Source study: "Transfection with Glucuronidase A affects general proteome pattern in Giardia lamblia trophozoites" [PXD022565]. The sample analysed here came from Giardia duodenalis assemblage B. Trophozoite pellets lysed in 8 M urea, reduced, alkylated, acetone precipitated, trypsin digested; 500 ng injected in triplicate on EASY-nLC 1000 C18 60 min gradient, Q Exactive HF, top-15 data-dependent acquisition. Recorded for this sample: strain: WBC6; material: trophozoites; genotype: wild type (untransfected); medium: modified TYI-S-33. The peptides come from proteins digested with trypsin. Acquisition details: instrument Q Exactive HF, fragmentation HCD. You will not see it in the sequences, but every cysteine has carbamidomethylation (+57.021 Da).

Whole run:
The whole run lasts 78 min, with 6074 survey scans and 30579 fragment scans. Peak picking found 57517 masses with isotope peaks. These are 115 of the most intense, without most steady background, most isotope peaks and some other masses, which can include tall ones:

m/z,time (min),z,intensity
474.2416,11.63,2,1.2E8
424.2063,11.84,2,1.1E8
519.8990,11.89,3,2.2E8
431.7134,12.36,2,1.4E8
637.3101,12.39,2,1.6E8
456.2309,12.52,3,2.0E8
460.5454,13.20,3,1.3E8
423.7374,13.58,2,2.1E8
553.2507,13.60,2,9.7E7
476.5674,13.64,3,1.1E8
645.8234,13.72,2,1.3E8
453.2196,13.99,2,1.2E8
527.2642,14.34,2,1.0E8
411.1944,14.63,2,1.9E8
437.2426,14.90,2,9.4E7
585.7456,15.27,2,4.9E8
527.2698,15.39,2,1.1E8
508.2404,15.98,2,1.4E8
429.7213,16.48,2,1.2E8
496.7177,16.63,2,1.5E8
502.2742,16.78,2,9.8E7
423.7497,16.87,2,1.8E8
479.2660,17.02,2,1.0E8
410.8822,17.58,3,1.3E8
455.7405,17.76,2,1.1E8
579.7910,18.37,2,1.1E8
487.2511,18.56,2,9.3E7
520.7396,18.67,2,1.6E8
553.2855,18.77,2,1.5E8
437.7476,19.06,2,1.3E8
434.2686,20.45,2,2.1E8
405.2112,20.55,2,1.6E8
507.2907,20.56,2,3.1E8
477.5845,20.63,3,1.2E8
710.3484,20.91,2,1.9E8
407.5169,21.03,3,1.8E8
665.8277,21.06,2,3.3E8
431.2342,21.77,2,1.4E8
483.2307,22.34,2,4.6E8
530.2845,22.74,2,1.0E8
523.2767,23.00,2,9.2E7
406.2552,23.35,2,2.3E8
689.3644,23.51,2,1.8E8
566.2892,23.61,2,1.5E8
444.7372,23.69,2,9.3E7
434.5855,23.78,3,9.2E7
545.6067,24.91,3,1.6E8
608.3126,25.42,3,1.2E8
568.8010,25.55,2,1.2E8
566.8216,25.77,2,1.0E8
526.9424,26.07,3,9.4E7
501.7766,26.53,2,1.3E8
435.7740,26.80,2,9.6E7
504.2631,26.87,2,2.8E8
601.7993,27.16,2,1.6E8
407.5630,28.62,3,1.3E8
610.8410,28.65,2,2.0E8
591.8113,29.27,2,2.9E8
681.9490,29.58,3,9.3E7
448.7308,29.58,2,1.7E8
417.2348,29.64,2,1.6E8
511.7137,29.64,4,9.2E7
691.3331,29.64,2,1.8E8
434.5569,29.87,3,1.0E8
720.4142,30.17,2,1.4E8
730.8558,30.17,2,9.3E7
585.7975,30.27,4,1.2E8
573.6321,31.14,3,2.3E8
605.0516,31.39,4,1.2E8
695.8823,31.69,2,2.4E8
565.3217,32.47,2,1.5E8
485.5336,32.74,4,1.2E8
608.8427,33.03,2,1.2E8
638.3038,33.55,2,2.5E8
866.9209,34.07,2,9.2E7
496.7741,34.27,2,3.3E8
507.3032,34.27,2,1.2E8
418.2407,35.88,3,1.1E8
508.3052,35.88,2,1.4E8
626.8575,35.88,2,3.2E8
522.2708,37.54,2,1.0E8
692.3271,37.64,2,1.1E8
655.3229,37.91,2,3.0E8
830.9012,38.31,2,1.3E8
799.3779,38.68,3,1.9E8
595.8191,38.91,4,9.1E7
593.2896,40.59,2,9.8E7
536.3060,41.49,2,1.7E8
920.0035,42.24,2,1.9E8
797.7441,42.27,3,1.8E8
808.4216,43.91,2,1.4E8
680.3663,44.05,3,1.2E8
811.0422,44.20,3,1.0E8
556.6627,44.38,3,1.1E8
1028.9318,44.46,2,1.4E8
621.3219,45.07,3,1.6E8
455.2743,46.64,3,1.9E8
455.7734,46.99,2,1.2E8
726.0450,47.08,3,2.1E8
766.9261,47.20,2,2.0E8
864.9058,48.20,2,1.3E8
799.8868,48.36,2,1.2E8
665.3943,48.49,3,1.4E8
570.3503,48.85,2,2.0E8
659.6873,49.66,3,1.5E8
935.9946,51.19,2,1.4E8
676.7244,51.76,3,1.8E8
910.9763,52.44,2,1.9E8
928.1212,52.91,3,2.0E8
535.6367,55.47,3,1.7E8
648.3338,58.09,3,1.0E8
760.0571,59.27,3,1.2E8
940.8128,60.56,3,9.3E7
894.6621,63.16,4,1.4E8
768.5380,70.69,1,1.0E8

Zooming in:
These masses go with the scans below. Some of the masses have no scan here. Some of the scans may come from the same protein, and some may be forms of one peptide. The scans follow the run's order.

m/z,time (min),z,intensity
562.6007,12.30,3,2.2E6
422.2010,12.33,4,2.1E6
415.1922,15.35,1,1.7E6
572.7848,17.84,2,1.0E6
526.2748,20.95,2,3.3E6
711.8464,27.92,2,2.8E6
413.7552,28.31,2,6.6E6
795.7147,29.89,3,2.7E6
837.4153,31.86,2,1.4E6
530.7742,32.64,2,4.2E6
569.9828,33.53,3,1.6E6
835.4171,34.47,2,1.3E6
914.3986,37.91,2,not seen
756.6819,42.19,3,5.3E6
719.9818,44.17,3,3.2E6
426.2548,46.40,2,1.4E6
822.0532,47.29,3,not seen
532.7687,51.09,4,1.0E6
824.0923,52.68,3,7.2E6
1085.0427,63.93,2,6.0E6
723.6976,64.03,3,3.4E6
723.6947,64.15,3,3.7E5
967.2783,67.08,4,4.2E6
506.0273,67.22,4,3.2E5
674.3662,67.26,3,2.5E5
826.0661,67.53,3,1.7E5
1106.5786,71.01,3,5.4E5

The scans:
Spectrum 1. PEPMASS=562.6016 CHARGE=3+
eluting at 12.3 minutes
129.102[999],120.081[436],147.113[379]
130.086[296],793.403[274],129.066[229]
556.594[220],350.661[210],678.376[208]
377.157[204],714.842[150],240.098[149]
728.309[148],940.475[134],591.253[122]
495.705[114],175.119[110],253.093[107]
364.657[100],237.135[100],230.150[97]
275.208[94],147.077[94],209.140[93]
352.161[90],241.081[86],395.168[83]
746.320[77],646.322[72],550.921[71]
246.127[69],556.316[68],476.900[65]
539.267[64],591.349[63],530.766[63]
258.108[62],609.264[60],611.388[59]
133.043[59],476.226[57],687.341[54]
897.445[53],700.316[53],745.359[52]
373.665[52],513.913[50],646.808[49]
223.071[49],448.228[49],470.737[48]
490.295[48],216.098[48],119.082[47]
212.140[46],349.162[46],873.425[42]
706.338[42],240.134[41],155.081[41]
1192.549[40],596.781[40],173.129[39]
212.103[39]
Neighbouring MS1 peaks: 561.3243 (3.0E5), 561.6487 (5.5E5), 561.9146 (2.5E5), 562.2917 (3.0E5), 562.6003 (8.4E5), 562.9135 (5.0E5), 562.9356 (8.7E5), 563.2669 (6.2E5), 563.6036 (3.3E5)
Annotated peaks: 129.102 y1-H2O; 120.081 immonium F; 147.113 y1; 130.086 y1-NH3; 793.403 y7; 556.594 precursor-H2O+++; 678.376 y6; 377.157 b3-H2O; 714.842 y12++; 240.098 b2-H2O; 728.309 b6-H2O; 940.475 y8; 591.253 b5-H2O; 495.705 b8-H2O++; 253.093 int. DH; 364.657 b6-H2O++; 237.135 int. HV; 230.150 int. TK; 275.208 y2; 209.140 int. HV-CO; 352.161 int. HVD; 241.081 b2-NH3; 395.168 b3; 746.320 b6; 646.322 y11++; 476.900 y12+++; 539.267 y9++; 591.349 y5; 530.766 y9-NH3++; 258.108 b2; 609.264 b5; 476.226 b4-H2O; 373.665 b6++; 470.737 y8++; 490.295 y4; 216.098 int. TN; 212.140 int. TK-H2O; 706.338 y12-NH3++; 1192.549 y10; 596.781 y10++
Suggested sequence: EQHVDHFDSTNTKK
Confidence: 99%

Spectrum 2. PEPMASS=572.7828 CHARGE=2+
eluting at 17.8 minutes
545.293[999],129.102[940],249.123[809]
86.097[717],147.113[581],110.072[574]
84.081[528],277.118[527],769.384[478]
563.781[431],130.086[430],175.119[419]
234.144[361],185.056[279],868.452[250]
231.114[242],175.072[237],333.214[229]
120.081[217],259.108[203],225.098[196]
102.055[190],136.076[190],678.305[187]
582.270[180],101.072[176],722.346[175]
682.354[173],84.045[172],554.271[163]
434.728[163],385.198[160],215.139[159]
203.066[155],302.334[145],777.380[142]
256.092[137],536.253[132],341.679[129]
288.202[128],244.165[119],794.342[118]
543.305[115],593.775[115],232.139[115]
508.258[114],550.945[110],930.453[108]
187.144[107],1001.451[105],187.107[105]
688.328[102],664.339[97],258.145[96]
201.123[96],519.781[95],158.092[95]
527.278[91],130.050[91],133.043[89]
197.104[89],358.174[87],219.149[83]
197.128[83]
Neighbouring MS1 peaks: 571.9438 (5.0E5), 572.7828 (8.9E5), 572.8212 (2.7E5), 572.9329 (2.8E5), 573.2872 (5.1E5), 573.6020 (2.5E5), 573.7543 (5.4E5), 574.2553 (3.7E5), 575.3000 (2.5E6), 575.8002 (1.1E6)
Annotated peaks: 545.293 y5; 129.102 y1-H2O; 249.123 a2; 147.113 y1; 110.072 immonium H; 84.081 immonium K-NH3; 277.118 b2; 769.384 y7; 563.781 precursor-H2O++; 130.086 y1-NH3; 234.144 y2; 868.452 y8; 333.214 y3; 120.081 immonium F; 259.108 b2-H2O; 225.098 int. SH; 102.055 a1; 582.270 b5-H2O; 682.354 y6; 84.045 immonium E-H2O; 434.728 y8++; 385.198 y7++; 341.679 y6++; 794.342 b7-H2O; 187.107 int. VS; 664.339 y6-H2O; 527.278 y5-H2O; 197.104 int. SH-CO; 358.174 b3-H2O
Suggested sequence: EFVSHPDVSK
Confidence: 99%

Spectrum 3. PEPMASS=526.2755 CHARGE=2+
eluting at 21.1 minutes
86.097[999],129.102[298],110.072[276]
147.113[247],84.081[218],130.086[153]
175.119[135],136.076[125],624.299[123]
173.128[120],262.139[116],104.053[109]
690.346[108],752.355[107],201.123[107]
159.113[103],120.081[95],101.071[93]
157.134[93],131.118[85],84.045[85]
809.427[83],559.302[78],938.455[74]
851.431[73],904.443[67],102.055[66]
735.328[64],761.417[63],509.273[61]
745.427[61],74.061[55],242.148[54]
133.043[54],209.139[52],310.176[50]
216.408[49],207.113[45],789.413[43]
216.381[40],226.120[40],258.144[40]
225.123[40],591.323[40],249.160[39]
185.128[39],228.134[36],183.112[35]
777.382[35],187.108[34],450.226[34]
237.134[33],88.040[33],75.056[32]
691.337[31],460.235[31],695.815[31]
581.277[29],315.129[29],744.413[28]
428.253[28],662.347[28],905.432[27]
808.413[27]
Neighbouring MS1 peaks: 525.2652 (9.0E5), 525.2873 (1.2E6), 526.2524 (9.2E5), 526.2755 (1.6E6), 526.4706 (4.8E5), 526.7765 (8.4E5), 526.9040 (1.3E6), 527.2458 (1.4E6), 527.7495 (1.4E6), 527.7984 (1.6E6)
Annotated peaks: 86.097 immonium L/I; 129.102 y1-H2O; 147.113 y1; 84.081 immonium K-NH3; 130.086 y1-NH3; 136.076 immonium Y; 624.299 y5; 173.128 a2; 752.355 y6; 201.123 b2; 159.113 int. SV-CO; 101.071 immonium Q; 84.045 immonium Q-NH3; 938.455 y8; 851.431 y7; 735.328 y6-NH3; 509.273 y4; 310.176 y2; 228.134 int. VQ; 183.112 b2-H2O; 187.108 int. SV; 88.040 immonium D; 315.129 int. QDA; 428.253 b4; 905.432 b8
Suggested sequence: LSVQDAQYK
Confidence: 99%

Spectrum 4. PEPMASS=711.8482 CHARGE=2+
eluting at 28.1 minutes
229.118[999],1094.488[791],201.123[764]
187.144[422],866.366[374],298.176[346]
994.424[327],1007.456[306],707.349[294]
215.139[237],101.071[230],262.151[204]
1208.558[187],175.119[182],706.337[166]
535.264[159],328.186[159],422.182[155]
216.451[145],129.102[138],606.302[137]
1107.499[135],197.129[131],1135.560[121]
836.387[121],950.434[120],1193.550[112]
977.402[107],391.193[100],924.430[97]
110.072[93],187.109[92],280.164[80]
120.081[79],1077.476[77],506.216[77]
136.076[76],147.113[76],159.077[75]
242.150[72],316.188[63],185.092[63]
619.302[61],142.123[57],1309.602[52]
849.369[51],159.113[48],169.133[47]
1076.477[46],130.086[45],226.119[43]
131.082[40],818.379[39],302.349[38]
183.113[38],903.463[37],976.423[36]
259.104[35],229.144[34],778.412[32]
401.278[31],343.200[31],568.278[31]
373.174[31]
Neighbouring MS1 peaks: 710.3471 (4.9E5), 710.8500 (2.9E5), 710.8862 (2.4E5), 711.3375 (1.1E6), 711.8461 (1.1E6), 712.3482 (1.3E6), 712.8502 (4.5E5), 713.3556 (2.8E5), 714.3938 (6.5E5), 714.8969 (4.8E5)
Annotated peaks: 187.144 a2; 866.366 y7; 298.176 b3-H2O; 994.424 y8; 215.139 b2; 101.071 immonium Q; 262.151 y2; 1208.558 y10; 175.119 y1; 706.337 y6; 1107.499 y9; 197.129 b2-H2O; 977.402 y8-NH3; 391.193 y3; 506.216 y4; 316.188 b3; 619.302 y5; 1309.602 y11; 976.423 y8-H2O; 343.200 int. TLQ
Suggested sequence: ITTLQCSLDESR
Confidence: 99%
Likely interfering peptide: DLVSGNETALCSR, charge 2, m/z 711.34; its peaks: 229.118 b2; 328.186 b3; 422.182 y3; 535.264 y4; 606.302 y5; 707.349 y6; 836.387 y7; 950.434 y8; 1007.456 y9; 1094.488 y10; 1193.550 y11

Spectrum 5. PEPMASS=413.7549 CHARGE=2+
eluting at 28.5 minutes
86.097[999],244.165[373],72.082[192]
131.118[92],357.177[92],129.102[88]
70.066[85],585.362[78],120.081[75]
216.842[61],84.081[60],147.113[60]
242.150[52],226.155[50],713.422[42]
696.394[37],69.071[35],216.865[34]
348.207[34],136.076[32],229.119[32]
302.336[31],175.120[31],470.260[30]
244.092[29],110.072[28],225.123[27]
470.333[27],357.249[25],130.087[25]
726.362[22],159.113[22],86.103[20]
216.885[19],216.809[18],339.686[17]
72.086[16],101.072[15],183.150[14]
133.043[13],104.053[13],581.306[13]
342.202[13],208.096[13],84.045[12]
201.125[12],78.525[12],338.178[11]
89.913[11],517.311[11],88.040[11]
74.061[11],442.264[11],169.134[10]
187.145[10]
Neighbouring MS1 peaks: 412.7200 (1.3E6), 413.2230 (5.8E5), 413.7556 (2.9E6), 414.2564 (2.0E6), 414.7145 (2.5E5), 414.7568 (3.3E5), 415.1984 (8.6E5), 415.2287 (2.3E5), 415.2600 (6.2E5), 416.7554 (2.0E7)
Annotated peaks: 86.097 immonium L/I; 244.165 y2; 357.177 b3; 129.102 y1-H2O; 70.066 immonium P; 585.362 y5; 84.081 immonium K-NH3; 147.113 y1; 242.150 b2; 226.155 y2-H2O; 713.422 y6; 696.394 y6-NH3; 348.207 y6-H2O++; 229.119 int. DL; 470.260 b4; 244.092 int. QD; 225.123 b2-NH3; 470.333 y4; 357.249 y3; 130.087 y1-NH3; 101.072 immonium Q; 342.202 int. DLL; 84.045 immonium Q-NH3; 201.125 int. DL-CO; 88.040 immonium D; 442.264 a4
Suggested sequence: IQDLLPK
Confidence: 99%

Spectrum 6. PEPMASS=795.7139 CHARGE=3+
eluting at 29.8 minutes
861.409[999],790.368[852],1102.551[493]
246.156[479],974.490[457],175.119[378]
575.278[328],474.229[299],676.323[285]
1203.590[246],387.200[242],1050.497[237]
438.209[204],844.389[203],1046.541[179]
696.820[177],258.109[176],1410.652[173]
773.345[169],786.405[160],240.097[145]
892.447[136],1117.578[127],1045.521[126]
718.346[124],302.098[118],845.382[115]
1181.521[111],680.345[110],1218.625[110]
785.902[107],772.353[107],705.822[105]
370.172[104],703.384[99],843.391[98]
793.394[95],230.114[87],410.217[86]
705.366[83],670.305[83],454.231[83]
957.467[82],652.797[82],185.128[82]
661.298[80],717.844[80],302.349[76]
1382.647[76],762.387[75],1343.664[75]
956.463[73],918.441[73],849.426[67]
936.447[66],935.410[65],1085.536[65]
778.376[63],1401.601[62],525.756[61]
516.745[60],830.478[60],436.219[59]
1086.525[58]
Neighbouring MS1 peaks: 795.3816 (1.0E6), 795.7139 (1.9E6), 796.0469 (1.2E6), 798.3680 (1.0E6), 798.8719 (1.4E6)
Annotated peaks: 861.409 y8; 790.368 y7; 1102.551 y11; 974.490 y9; 175.119 y1; 575.278 y5; 474.229 y4; 676.323 y6; 1203.590 y12; 387.200 y3; 1050.497 b12; 438.209 b5; 844.389 y8-NH3; 696.820 b16-H2O++; 1410.652 b16; 773.345 y7-NH3; 1045.521 y10; 1181.521 b13; 772.353 y7-H2O; 705.822 b16++; 370.172 y3-NH3; 843.391 y8-H2O; 230.114 b3; 410.217 a5; 705.366 b8; 670.305 b15++; 957.467 y9-NH3; 185.128 int. AL; 661.298 b15-H2O++; 1382.647 a16; 762.387 b9; 956.463 y9-H2O; 918.441 b11-H2O; 849.426 b10; 936.447 b11; 1085.536 y11-NH3; 525.756 b12++; 516.745 b12-H2O++
Suggested sequence: GTAAHPGLGSSNMTGALANTTSPDR picked at isotope +1
Confidence: 99%

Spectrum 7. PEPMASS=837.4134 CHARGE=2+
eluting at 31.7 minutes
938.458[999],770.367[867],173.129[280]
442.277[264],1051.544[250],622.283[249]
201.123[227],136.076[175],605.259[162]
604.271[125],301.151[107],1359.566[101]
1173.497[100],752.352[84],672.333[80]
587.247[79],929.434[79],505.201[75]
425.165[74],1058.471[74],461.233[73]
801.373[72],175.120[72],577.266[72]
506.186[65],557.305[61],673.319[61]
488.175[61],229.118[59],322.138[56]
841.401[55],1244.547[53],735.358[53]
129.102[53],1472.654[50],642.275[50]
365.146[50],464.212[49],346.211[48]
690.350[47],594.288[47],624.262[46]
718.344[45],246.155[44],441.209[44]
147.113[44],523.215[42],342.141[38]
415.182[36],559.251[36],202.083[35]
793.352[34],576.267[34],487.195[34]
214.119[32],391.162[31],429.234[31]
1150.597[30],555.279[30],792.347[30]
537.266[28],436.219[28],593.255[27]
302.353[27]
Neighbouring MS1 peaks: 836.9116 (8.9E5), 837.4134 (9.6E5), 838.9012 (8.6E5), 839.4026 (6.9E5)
Annotated peaks: 938.458 y9; 770.367 y7; 1051.544 y10; 622.283 b6; 201.123 y2-NH3; 136.076 immonium Y; 605.259 b6-NH3; 604.271 b6-H2O; 301.151 int. SNV; 752.352 y7-H2O; 505.201 b5-H2O; 425.165 int. PPDD; 461.233 y4; 577.266 y5 13C; 506.186 b5-NH3; 673.319 y6; 322.138 b3; 841.401 y8; 735.358 b7; 129.102 y1-H2O; 365.146 int. YSN; 464.212 int. YSNV; 346.211 y3; 594.288 a6; 624.262 int. PPDDQA; 718.344 b7-NH3; 147.113 y1; 523.215 b5; 202.083 int. SN; 576.267 y5; 214.119 int. NV; 391.162 b4-H2O; 1150.597 y11; 593.255 int. PAPPDD
Suggested sequence: SAYSNVIPAPPDDQAK picked at isotope +1
Confidence: 99%

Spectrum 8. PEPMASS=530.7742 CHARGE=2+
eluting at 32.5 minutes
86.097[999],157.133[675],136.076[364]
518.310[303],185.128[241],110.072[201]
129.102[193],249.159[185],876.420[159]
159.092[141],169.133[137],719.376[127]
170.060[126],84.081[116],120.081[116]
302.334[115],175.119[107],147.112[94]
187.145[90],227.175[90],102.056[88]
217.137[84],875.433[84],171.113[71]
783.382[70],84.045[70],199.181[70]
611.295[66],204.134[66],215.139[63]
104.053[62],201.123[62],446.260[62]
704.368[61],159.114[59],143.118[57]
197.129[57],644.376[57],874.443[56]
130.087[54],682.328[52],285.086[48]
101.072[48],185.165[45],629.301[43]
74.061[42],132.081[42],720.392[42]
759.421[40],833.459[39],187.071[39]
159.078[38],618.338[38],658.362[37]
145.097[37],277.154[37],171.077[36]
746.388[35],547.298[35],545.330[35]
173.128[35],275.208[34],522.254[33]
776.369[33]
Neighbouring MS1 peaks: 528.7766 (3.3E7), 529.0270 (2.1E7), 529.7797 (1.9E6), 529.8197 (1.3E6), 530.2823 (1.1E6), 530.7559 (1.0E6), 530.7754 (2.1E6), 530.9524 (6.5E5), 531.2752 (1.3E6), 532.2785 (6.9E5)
Annotated peaks: 86.097 immonium L/I; 157.133 a2; 518.310 y4; 185.128 b2; 876.420 y8; 120.081 immonium F; 175.119 y1; 704.368 y6
Suggested sequence: ALGDADPFVR
Confidence: 90%

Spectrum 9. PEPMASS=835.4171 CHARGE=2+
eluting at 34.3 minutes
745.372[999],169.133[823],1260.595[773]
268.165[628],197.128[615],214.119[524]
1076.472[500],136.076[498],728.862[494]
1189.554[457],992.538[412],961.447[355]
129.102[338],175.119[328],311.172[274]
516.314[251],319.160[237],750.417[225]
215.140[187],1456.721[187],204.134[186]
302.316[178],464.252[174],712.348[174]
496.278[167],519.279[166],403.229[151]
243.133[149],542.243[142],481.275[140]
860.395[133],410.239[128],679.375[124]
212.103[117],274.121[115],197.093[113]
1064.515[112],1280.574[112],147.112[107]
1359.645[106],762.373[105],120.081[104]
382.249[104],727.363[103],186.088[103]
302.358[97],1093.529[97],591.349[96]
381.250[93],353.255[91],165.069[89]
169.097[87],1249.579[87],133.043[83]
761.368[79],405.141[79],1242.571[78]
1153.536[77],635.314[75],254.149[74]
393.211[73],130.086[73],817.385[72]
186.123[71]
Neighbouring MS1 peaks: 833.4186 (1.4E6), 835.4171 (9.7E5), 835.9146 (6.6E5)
Annotated peaks: 745.372 y7; 169.133 int. PV-CO; 1260.595 y12; 268.165 int. PVA; 197.128 int. PV; 214.119 b2; 1076.472 y10; 728.862 y14++; 1189.554 y11; 961.447 y9; 129.102 y1-H2O; 311.172 b3; 319.160 y3; 1456.721 y14; 204.134 y2; 464.252 b5-NH3; 496.278 int. PVALD; 519.279 y5; 542.243 int. PESID; 481.275 b5; 860.395 y8; 410.239 b4; 212.103 int. NP; 197.093 b2-NH3; 147.112 y1; 1359.645 y13; 727.363 y7-H2O; 381.250 int. PVAL; 1242.571 y12-H2O; 393.211 b4-NH3; 130.086 y1-NH3; 186.123 a2
Suggested sequence: VNPVALDTDPESIDGK
Confidence: 99%

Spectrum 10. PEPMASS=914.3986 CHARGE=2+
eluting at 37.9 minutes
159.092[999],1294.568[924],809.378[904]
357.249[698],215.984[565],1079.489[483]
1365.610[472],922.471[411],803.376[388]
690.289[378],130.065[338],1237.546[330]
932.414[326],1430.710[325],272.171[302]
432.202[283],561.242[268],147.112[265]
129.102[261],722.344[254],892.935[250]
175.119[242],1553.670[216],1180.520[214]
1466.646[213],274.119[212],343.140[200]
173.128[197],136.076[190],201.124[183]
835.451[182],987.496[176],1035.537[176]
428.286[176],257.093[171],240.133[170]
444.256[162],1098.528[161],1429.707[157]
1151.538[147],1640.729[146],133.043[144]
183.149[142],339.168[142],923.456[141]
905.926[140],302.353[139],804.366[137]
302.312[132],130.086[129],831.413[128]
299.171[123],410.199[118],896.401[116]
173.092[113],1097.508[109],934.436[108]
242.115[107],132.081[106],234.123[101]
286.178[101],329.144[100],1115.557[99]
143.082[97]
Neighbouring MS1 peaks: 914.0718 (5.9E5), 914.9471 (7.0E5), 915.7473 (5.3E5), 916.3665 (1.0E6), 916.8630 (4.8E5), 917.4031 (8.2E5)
Annotated peaks: none made
Suggested sequence: unassigned
Part of the spectrum fits: WSSTAGGTFEIEECPR, charge 2, m/z 913.90; its peaks: 175.119 y1; 272.171 y2; 274.119 b2; 432.202 y3; 561.242 y4; 690.289 y5; 803.376 y6; 932.414 y7; 1079.489 y8; 1237.546 y10; 1294.568 y11; 1365.610 y12; 1640.729 y15

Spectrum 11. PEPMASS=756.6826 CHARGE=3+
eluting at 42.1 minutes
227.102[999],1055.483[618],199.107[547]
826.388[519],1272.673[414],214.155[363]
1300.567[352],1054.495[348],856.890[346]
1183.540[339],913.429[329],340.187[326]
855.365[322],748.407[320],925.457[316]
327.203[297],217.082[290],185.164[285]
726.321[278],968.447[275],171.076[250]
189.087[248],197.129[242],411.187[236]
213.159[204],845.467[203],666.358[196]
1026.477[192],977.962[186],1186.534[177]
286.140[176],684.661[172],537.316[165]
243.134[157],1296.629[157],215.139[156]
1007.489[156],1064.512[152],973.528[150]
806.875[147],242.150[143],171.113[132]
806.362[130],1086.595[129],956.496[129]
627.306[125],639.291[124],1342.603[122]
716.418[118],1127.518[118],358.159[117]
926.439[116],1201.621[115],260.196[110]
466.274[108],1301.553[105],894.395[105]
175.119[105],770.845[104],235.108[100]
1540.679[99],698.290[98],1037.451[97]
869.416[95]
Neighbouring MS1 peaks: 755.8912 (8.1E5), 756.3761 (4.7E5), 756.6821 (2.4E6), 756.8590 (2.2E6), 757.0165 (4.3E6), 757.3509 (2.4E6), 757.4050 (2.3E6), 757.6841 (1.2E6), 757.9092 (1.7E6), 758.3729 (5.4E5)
Annotated peaks: 826.388 y6; 1054.495 y8; 856.890 y14++; 1183.540 y9; 913.429 y15++; 340.187 int. PEL; 925.457 y7; 217.082 b2; 189.087 a2; 666.358 y5; 1026.477 y17++; 977.962 y16++; 286.140 a3; 537.316 y4; 1296.629 y10; 806.362 y13++; 639.291 b6-H2O; 358.159 int. DEL; 466.274 y3; 770.845 y12++; 1540.679 y12
Suggested sequence: TDPELTADELEEVCEAYRK
Confidence: 99%
Likely interfering peptide: LVNMSLESGEMFR, charge 2, m/z 756.86; its peaks: 175.119 y1; 213.159 b2; 327.203 b3; 726.321 y6; 855.365 y7; 968.447 y8; 1055.483 y9; 1300.567 y11

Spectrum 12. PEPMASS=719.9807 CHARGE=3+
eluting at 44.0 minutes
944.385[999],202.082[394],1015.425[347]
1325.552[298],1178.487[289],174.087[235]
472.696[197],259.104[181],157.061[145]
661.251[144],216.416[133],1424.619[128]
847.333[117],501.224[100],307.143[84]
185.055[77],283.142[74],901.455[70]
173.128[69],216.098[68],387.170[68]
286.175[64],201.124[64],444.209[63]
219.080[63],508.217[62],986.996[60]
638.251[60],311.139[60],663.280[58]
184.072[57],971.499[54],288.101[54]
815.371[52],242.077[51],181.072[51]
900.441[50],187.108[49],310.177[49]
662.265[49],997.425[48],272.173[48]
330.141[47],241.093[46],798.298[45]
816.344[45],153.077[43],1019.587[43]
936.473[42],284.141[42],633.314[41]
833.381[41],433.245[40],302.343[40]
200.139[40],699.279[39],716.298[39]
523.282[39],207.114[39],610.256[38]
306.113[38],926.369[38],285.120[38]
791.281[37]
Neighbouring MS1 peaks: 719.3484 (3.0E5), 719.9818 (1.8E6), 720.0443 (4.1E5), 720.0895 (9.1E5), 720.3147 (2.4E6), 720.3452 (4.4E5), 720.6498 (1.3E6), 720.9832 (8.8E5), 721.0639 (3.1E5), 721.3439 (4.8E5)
Annotated peaks: 944.385 y7; 202.082 b2; 1015.425 y8; 1325.552 y10; 1178.487 y9; 174.087 a2; 472.696 y7++; 259.104 b3; 661.251 y5; 1424.619 y11; 847.333 y6; 501.224 y4; 307.143 y2; 185.055 b2-NH3; 283.142 int. FY-CO; 216.098 int. SGA; 286.175 int. SVV; 219.080 int. SM; 508.217 y8++; 638.251 int. PWCGH; 311.139 int. FY; 663.280 y10++; 184.072 b2-H2O; 288.101 int. SMS-H2O; 815.371 b9-H2O; 242.077 b3-NH3; 187.108 int. SV; 330.141 b4; 241.093 b3-H2O; 284.141 int. PW; 833.381 b9; 433.245 int. SVVF; 716.298 b8-H2O; 306.113 int. SMS
Suggested sequence: NSGASMSVVFYAPWCGHCK
Confidence: 99%

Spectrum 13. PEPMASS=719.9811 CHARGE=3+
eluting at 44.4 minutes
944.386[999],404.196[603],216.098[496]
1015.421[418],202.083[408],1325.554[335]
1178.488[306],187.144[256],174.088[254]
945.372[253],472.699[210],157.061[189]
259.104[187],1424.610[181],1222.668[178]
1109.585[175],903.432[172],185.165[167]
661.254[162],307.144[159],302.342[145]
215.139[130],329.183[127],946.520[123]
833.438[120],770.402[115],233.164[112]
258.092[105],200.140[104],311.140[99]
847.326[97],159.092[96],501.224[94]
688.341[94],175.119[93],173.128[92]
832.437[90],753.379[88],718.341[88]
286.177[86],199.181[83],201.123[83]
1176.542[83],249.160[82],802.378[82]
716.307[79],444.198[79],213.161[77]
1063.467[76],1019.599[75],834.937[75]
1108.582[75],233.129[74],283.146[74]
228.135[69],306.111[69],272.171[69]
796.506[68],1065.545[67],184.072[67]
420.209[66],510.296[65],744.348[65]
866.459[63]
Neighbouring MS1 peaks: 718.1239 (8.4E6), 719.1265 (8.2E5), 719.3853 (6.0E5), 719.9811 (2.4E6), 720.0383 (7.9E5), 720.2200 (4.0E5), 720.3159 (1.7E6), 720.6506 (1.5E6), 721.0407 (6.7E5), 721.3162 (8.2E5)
Same precursor as scan 12 and at about the same time. Recurring here: that scan's y5, y6, y7, y7++, y8, y9, y10 and y11.
Annotated peaks: 944.386 y7; 216.098 int. SGA; 1015.421 y8; 202.083 b2; 1325.554 y10; 1178.488 y9; 174.088 a2; 472.699 y7++; 259.104 b3; 1424.610 y11; 661.254 y5; 307.144 y2; 311.140 int. FY; 847.326 y6; 159.092 immonium W; 501.224 y4; 286.177 int. SVV; 716.307 b8-H2O; 444.198 y3; 283.146 int. FY-CO; 306.111 int. SMS; 184.072 b2-H2O
Suggested sequence: NSGASMSVVFYAPWCGHCK
Confidence: 99%

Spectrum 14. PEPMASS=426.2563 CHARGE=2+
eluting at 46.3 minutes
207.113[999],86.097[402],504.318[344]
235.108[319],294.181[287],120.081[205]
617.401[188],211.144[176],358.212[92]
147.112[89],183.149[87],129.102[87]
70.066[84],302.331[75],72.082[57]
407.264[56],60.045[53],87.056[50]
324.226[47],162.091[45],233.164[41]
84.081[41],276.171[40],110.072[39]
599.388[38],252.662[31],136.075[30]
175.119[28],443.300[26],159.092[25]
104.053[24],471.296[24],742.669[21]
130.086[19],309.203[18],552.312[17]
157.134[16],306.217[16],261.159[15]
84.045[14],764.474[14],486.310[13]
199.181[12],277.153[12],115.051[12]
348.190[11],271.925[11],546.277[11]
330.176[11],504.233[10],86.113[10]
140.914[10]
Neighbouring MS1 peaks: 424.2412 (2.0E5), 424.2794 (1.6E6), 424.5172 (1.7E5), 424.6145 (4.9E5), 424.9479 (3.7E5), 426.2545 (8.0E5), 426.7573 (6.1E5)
Annotated peaks: 207.113 a2; 86.097 immonium L/I; 504.318 y4; 235.108 b2; 294.181 y2; 120.081 immonium F; 617.401 y5; 211.144 int. LP; 358.212 int. FLP; 147.112 y1; 183.149 int. LP-CO; 129.102 y1-H2O; 70.066 immonium P; 407.264 y3; 60.045 a1; 324.226 int. LPL; 233.164 int. FL-CO; 84.081 immonium K-NH3; 276.171 y2-H2O; 252.662 y4++; 471.296 int. FLPL; 130.086 y1-NH3; 309.203 y5++; 261.159 int. FL; 764.474 y6; 486.310 y4-H2O; 277.153 y2-NH3; 348.190 b3
Suggested sequence: SFLPLFK
Confidence: 99%

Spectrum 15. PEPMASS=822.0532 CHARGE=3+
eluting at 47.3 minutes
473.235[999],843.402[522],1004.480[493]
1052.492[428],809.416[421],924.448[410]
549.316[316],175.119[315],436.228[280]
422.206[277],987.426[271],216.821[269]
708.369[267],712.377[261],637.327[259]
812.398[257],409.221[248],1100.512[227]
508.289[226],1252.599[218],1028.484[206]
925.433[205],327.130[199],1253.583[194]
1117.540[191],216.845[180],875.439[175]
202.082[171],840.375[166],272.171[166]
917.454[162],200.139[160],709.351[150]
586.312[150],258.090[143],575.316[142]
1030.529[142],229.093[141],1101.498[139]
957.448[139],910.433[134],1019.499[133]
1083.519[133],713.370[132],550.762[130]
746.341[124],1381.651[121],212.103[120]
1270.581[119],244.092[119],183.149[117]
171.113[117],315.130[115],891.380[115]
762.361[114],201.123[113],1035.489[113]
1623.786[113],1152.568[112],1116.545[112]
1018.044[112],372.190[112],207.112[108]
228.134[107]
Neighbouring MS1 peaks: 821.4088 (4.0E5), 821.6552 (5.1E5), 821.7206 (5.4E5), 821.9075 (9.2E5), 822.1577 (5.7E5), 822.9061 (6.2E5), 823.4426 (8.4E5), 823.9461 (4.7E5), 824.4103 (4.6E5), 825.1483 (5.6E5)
Annotated peaks: none made
Suggested sequence: unassigned

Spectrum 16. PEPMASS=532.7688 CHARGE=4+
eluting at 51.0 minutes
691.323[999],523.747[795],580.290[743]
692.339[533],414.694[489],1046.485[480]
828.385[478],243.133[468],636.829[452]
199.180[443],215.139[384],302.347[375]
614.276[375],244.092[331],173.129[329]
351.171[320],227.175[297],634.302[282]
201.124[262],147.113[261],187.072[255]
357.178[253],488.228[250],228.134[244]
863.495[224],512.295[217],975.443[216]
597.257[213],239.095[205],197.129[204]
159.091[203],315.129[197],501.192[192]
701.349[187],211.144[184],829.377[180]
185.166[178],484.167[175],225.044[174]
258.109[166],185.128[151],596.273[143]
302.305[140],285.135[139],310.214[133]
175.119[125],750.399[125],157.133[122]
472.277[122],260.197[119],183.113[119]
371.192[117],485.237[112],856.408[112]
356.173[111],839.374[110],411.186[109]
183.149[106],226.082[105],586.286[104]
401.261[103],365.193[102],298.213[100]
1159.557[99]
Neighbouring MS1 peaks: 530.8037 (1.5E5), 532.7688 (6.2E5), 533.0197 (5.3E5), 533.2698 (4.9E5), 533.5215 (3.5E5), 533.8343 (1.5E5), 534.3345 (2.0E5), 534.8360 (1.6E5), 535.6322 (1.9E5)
Annotated peaks: 523.747 b9++; 580.290 b10++; 1046.485 b9; 147.113 y1; 488.228 b8++; 975.443 b8; 159.091 immonium W; 472.277 y4; 260.197 y2; 1159.557 b10
Suggested sequence: GM(ox)HRIYSNALVDPWPDLK
Confidence: 60%

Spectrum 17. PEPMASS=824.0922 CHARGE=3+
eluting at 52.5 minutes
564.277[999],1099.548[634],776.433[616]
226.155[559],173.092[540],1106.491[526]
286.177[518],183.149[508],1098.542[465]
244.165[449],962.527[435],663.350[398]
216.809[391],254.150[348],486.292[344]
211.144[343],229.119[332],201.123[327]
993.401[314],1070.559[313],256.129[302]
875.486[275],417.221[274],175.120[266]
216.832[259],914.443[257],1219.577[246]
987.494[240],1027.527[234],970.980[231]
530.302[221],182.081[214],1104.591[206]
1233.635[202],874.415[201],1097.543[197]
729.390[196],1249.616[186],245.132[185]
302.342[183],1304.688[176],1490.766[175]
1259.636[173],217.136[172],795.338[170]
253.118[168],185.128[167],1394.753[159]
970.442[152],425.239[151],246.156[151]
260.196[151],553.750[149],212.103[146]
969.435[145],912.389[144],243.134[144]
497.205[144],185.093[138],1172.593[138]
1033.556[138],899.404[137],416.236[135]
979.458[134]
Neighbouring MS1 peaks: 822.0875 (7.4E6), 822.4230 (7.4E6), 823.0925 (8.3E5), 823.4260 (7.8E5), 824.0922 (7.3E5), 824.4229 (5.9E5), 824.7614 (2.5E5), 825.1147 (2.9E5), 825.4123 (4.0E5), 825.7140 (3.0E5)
Annotated peaks: 564.277 y4; 776.433 y6; 173.092 b2; 286.177 b3; 962.527 y8; 663.350 y5; 875.486 y7; 417.221 b4; 175.120 y1; 914.443 y17++; 1027.527 y19++; 970.980 y18++; 530.302 b5; 1104.591 y10; 1233.635 y11; 1304.688 y12; 1033.556 y9
Suggested sequence: TALMIIAEEGHAEAASVLVPYER
Confidence: 99%
Likely interfering peptide: HYYQNTDALIYVIDSADLEPK, charge 3, m/z 823.41; its peaks: 244.165 y2; 486.292 y4; 874.415 y8; 987.494 y9; 993.401 b8; 1106.491 b9; 1219.577 b10

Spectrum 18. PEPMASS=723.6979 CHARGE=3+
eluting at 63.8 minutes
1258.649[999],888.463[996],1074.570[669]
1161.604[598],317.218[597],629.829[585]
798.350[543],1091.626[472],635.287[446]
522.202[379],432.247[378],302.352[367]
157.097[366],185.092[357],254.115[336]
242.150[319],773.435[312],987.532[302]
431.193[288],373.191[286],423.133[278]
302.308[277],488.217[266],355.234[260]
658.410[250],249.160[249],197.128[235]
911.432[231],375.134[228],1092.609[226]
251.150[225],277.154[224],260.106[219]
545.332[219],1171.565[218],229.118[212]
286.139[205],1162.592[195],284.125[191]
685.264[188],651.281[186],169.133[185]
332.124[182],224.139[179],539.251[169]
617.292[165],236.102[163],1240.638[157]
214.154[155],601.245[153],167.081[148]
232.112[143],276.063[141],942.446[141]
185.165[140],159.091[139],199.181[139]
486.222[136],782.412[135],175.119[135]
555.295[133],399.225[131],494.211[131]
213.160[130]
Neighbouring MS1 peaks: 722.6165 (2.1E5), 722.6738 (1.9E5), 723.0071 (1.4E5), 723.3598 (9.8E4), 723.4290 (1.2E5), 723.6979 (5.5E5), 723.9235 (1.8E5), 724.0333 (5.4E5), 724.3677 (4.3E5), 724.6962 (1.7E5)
Annotated peaks: 1258.649 y12; 888.463 y8; 1074.570 y10; 1161.604 y11; 317.218 y3; 629.829 y12++; 798.350 b6; 635.287 b5; 522.202 b4; 432.247 y4; 157.097 int. PS-CO; 185.092 int. PS; 773.435 y7; 987.532 y9; 373.191 int. CVI; 423.133 b3; 488.217 int. DCVI; 658.410 y6; 249.160 int. IY-CO; 911.432 b7; 375.134 int. DCV; 277.154 int. IY; 260.106 int. CV; 545.332 y5; 229.118 int. DL; 286.139 int. IDG; 1240.638 y12-H2O; 601.245 int. PSSVDD; 167.081 int. PS-H2O; 232.112 int. CV-CO; 276.063 int. DC; 185.165 int. VI-CO; 486.222 int. PSSVD; 399.225 int. LIDG; 213.160 int. VI
Suggested sequence: FDCVIYIPSSVDDLIDGLK
Confidence: 99%

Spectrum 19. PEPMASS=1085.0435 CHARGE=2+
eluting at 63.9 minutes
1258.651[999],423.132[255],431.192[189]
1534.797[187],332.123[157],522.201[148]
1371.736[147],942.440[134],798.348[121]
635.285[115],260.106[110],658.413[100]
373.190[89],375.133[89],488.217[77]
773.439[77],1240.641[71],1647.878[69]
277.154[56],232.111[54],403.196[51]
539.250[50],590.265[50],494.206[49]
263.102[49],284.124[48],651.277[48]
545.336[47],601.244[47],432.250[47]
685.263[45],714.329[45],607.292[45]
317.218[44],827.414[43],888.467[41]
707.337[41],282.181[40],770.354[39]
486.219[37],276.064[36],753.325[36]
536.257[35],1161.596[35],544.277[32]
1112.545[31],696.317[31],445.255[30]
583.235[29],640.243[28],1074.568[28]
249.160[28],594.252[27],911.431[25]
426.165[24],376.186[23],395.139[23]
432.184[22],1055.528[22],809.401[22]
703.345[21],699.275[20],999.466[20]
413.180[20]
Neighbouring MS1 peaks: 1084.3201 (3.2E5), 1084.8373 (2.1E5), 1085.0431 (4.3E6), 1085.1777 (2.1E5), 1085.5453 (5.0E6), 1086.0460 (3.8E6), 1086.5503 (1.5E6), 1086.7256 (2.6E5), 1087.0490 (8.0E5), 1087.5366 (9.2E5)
The same neutral mass as scan 18, at another charge and at about the same time. The peaks in common include that scan's b7, y3, y6, y7, y8, y10, y11 and y12.
Annotated peaks: 1258.651 y12; 423.132 b3; 1534.797 y14; 522.201 b4; 1371.736 y13; 798.348 b6; 635.285 b5; 260.106 int. CV; 658.413 y6; 373.190 int. CVI; 375.133 int. DCV; 488.217 int. DCVI; 773.439 y7; 1240.641 y12-H2O; 1647.878 y15; 277.154 int. IY; 232.111 int. CV-CO; 494.206 a4; 263.102 b2; 601.244 int. PSSVDD; 607.292 a5; 317.218 y3; 888.467 y8; 770.354 a6; 486.219 int. PSSVD; 276.064 int. DC; 1161.596 y11; 1074.568 y10; 249.160 int. IY-CO; 911.431 b7; 395.139 a3
Suggested sequence: FDCVIYIPSSVDDLIDGLK
Confidence: 99%

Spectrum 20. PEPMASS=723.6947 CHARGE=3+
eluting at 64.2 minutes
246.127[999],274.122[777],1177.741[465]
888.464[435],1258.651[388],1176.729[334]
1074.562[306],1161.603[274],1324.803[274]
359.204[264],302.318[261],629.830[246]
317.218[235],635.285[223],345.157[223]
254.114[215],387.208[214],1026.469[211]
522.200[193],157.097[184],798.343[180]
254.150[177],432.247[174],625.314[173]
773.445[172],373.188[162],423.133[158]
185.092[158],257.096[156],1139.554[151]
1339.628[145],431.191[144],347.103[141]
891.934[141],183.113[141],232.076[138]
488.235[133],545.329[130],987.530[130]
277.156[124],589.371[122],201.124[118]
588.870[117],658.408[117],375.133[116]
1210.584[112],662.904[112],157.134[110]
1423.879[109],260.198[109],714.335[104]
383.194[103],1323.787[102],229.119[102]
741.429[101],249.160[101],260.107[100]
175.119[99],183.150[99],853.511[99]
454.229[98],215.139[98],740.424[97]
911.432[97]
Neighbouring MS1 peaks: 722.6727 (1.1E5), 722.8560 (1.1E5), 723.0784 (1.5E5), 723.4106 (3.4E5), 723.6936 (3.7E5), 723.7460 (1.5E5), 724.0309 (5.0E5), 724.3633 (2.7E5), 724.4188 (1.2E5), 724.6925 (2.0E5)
Same precursor as scan 18 and at about the same time. Recurring here: scan 18's y6, y7, y8, y9, y10, y11, y12 and y12++.
Annotated peaks: 888.464 y8; 1258.651 y12; 1074.562 y10; 1161.603 y11; 629.830 y12++; 317.218 y3; 635.285 b5; 522.200 b4; 798.343 b6; 432.247 y4; 773.445 y7; 373.188 int. CVI; 423.133 b3; 545.329 y5; 987.530 y9; 658.408 y6; 375.133 int. DCV; 260.198 y2; 911.432 b7
Suggested sequence: FDCVIYIPSSVDDLIDGLK
Confidence: 99%

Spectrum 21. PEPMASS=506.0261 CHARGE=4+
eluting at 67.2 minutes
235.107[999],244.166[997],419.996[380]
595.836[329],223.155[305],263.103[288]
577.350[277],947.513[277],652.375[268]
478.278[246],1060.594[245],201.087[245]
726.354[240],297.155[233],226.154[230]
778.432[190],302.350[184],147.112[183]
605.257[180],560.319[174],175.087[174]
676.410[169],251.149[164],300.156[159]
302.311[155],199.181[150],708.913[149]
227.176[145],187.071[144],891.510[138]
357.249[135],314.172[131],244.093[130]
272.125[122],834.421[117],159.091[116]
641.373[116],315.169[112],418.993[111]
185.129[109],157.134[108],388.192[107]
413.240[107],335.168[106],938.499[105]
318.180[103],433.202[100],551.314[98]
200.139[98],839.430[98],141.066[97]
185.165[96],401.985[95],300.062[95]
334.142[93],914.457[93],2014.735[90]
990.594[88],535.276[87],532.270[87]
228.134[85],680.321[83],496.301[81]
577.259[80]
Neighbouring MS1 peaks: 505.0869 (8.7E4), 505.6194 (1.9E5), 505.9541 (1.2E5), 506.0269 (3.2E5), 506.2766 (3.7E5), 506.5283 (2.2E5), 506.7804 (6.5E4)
Annotated peaks: 235.107 a2; 244.166 y2; 595.836 y10++; 263.103 b2; 652.375 y11++; 226.154 y2-H2O; 778.432 y6; 147.112 y1; 605.257 b6; 560.319 y9++; 300.156 int. AEV; 708.913 y12++; 891.510 y7; 357.249 y3; 314.172 int. LAE; 244.093 int. ADG; 272.125 int. DGV; 641.373 y5; 413.240 int. LAEV; 551.314 y9-H2O++; 334.142 b3; 990.594 y8; 535.276 int. IHHF; 577.259 a6
Suggested sequence: DFADGVLLAEVIHHFLPK
Confidence: 99%

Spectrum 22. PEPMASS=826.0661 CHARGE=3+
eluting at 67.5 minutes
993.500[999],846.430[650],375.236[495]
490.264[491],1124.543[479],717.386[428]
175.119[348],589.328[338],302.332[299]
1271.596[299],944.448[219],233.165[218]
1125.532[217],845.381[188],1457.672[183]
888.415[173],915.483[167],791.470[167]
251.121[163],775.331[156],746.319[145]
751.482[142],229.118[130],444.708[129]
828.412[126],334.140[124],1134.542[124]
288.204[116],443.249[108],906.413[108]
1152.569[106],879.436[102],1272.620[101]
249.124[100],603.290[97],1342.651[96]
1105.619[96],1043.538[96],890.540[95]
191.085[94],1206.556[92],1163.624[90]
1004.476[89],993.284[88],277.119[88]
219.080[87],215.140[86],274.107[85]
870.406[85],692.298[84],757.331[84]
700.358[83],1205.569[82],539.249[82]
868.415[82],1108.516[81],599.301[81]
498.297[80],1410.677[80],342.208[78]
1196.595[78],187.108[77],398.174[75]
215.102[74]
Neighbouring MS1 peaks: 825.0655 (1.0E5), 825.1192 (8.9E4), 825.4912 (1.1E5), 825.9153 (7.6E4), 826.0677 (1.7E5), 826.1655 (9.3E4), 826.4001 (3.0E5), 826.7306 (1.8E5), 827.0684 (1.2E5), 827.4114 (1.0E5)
Annotated peaks: 993.500 y8; 846.430 y7; 375.236 y3; 490.264 y4; 1124.543 y9; 717.386 y6; 175.119 y1; 589.328 y5; 1271.596 y10; 1457.672 y12; 888.415 b9-H2O; 775.331 b8-H2O; 229.118 int. LD; 828.412 y7-H2O; 334.140 int. DAF; 1134.542 b11; 288.204 y2; 443.249 int. TLLD; 906.413 b9; 249.124 int. FE-CO; 1342.651 y11; 191.085 a2; 277.119 int. FE; 219.080 b2; 215.140 int. LT; 692.298 b7; 700.358 y6-NH3; 1205.569 b12; 187.108 int. VD-CO; 215.102 int. VD
Suggested sequence: MSADSSLTLLDAFMFEQVDSLR
Confidence: 99%

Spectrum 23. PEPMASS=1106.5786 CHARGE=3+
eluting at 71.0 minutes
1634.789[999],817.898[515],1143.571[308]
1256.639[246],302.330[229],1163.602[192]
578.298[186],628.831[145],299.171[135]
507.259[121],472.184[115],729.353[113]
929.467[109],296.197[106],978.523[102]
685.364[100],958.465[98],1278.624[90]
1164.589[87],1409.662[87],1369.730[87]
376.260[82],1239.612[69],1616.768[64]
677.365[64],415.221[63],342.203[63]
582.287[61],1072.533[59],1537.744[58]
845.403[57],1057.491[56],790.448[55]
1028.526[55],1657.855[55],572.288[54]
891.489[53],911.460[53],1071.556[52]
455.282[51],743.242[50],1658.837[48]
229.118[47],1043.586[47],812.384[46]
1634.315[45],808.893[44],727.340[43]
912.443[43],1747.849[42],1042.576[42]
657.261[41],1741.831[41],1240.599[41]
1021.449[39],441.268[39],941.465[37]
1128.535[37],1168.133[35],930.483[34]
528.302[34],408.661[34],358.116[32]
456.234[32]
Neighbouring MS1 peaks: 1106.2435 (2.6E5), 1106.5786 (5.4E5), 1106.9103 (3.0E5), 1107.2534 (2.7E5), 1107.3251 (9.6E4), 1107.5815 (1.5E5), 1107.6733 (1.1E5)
Annotated peaks: 1634.789 y16; 817.898 y16++; 1143.571 b11; 1256.639 b12; 1163.602 y11; 578.298 y5; 299.171 b3; 507.259 y4; 472.184 int. PGAMD; 729.353 b7; 929.467 b9; 978.523 y9; 1278.624 y12; 1409.662 y13; 1369.730 b13; 1239.612 b12-NH3; 1616.768 y16-H2O; 677.365 y6; 342.203 int. DLI; 582.287 b6; 1537.744 y15; 790.448 y7; 1028.526 b10; 891.489 y8; 911.460 b9-H2O; 455.282 int. DLIL; 229.118 int. DL; 812.384 b8-H2O; 808.893 y16-H2O++; 912.443 b9-NH3; 1747.849 y17; 441.268 int. VDLI
Suggested sequence: IANPDAFTVVDLILSIPGAMDGQSTLVASCIK picked at isotope +1
Confidence: 99%

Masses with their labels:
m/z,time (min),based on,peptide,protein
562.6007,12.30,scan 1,EQHVDHFDSTNTKK,-
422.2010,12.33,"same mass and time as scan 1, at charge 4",EQHVDHFDSTNTKK,-
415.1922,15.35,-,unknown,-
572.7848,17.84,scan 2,EFVSHPDVSK,-
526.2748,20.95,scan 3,LSVQDAQYK,-
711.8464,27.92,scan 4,ITTLQCSLDESR,-
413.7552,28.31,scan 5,IQDLLPK,-
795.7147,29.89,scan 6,GTAAHPGLGSSNMTGALANTTSPDR picked at isotope +1,-
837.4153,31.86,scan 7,SAYSNVIPAPPDDQAK picked at isotope +1,-
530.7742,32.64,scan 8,ALGDADPFVR,-
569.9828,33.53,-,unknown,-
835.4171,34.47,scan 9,VNPVALDTDPESIDGK,-
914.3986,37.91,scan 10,unknown,-
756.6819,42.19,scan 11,TDPELTADELEEVCEAYRK,-
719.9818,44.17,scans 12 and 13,NSGASMSVVFYAPWCGHCK,-
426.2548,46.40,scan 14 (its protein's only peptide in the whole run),SFLPLFK,Interferon-related developmental regulator N-terminal domain-containing protein (A0A132NQQ1) (rests on one peptide)
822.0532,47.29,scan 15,unknown,-
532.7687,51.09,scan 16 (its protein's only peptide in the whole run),GM(ox)HRIYSNALVDPWPDLK (uncertain),"Uncharacterized protein (A0A132NRL7), if the peptide is right (rests on one peptide)"
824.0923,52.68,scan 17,TALMIIAEEGHAEAASVLVPYER,-
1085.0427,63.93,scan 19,FDCVIYIPSSVDDLIDGLK,-
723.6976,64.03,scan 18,FDCVIYIPSSVDDLIDGLK,-
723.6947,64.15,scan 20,FDCVIYIPSSVDDLIDGLK,-
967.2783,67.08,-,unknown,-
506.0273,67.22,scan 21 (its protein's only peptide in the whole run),DFADGVLLAEVIHHFLPK,SPEF1-like protein (A0A132P0I0) (rests on one peptide)
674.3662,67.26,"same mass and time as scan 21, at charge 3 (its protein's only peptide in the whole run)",DFADGVLLAEVIHHFLPK,SPEF1-like protein (A0A132P0I0) (rests on one peptide)
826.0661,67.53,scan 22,MSADSSLTLLDAFMFEQVDSLR,-
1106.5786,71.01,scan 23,IANPDAFTVVDLILSIPGAMDGQSTLVASCIK picked at isotope +1,-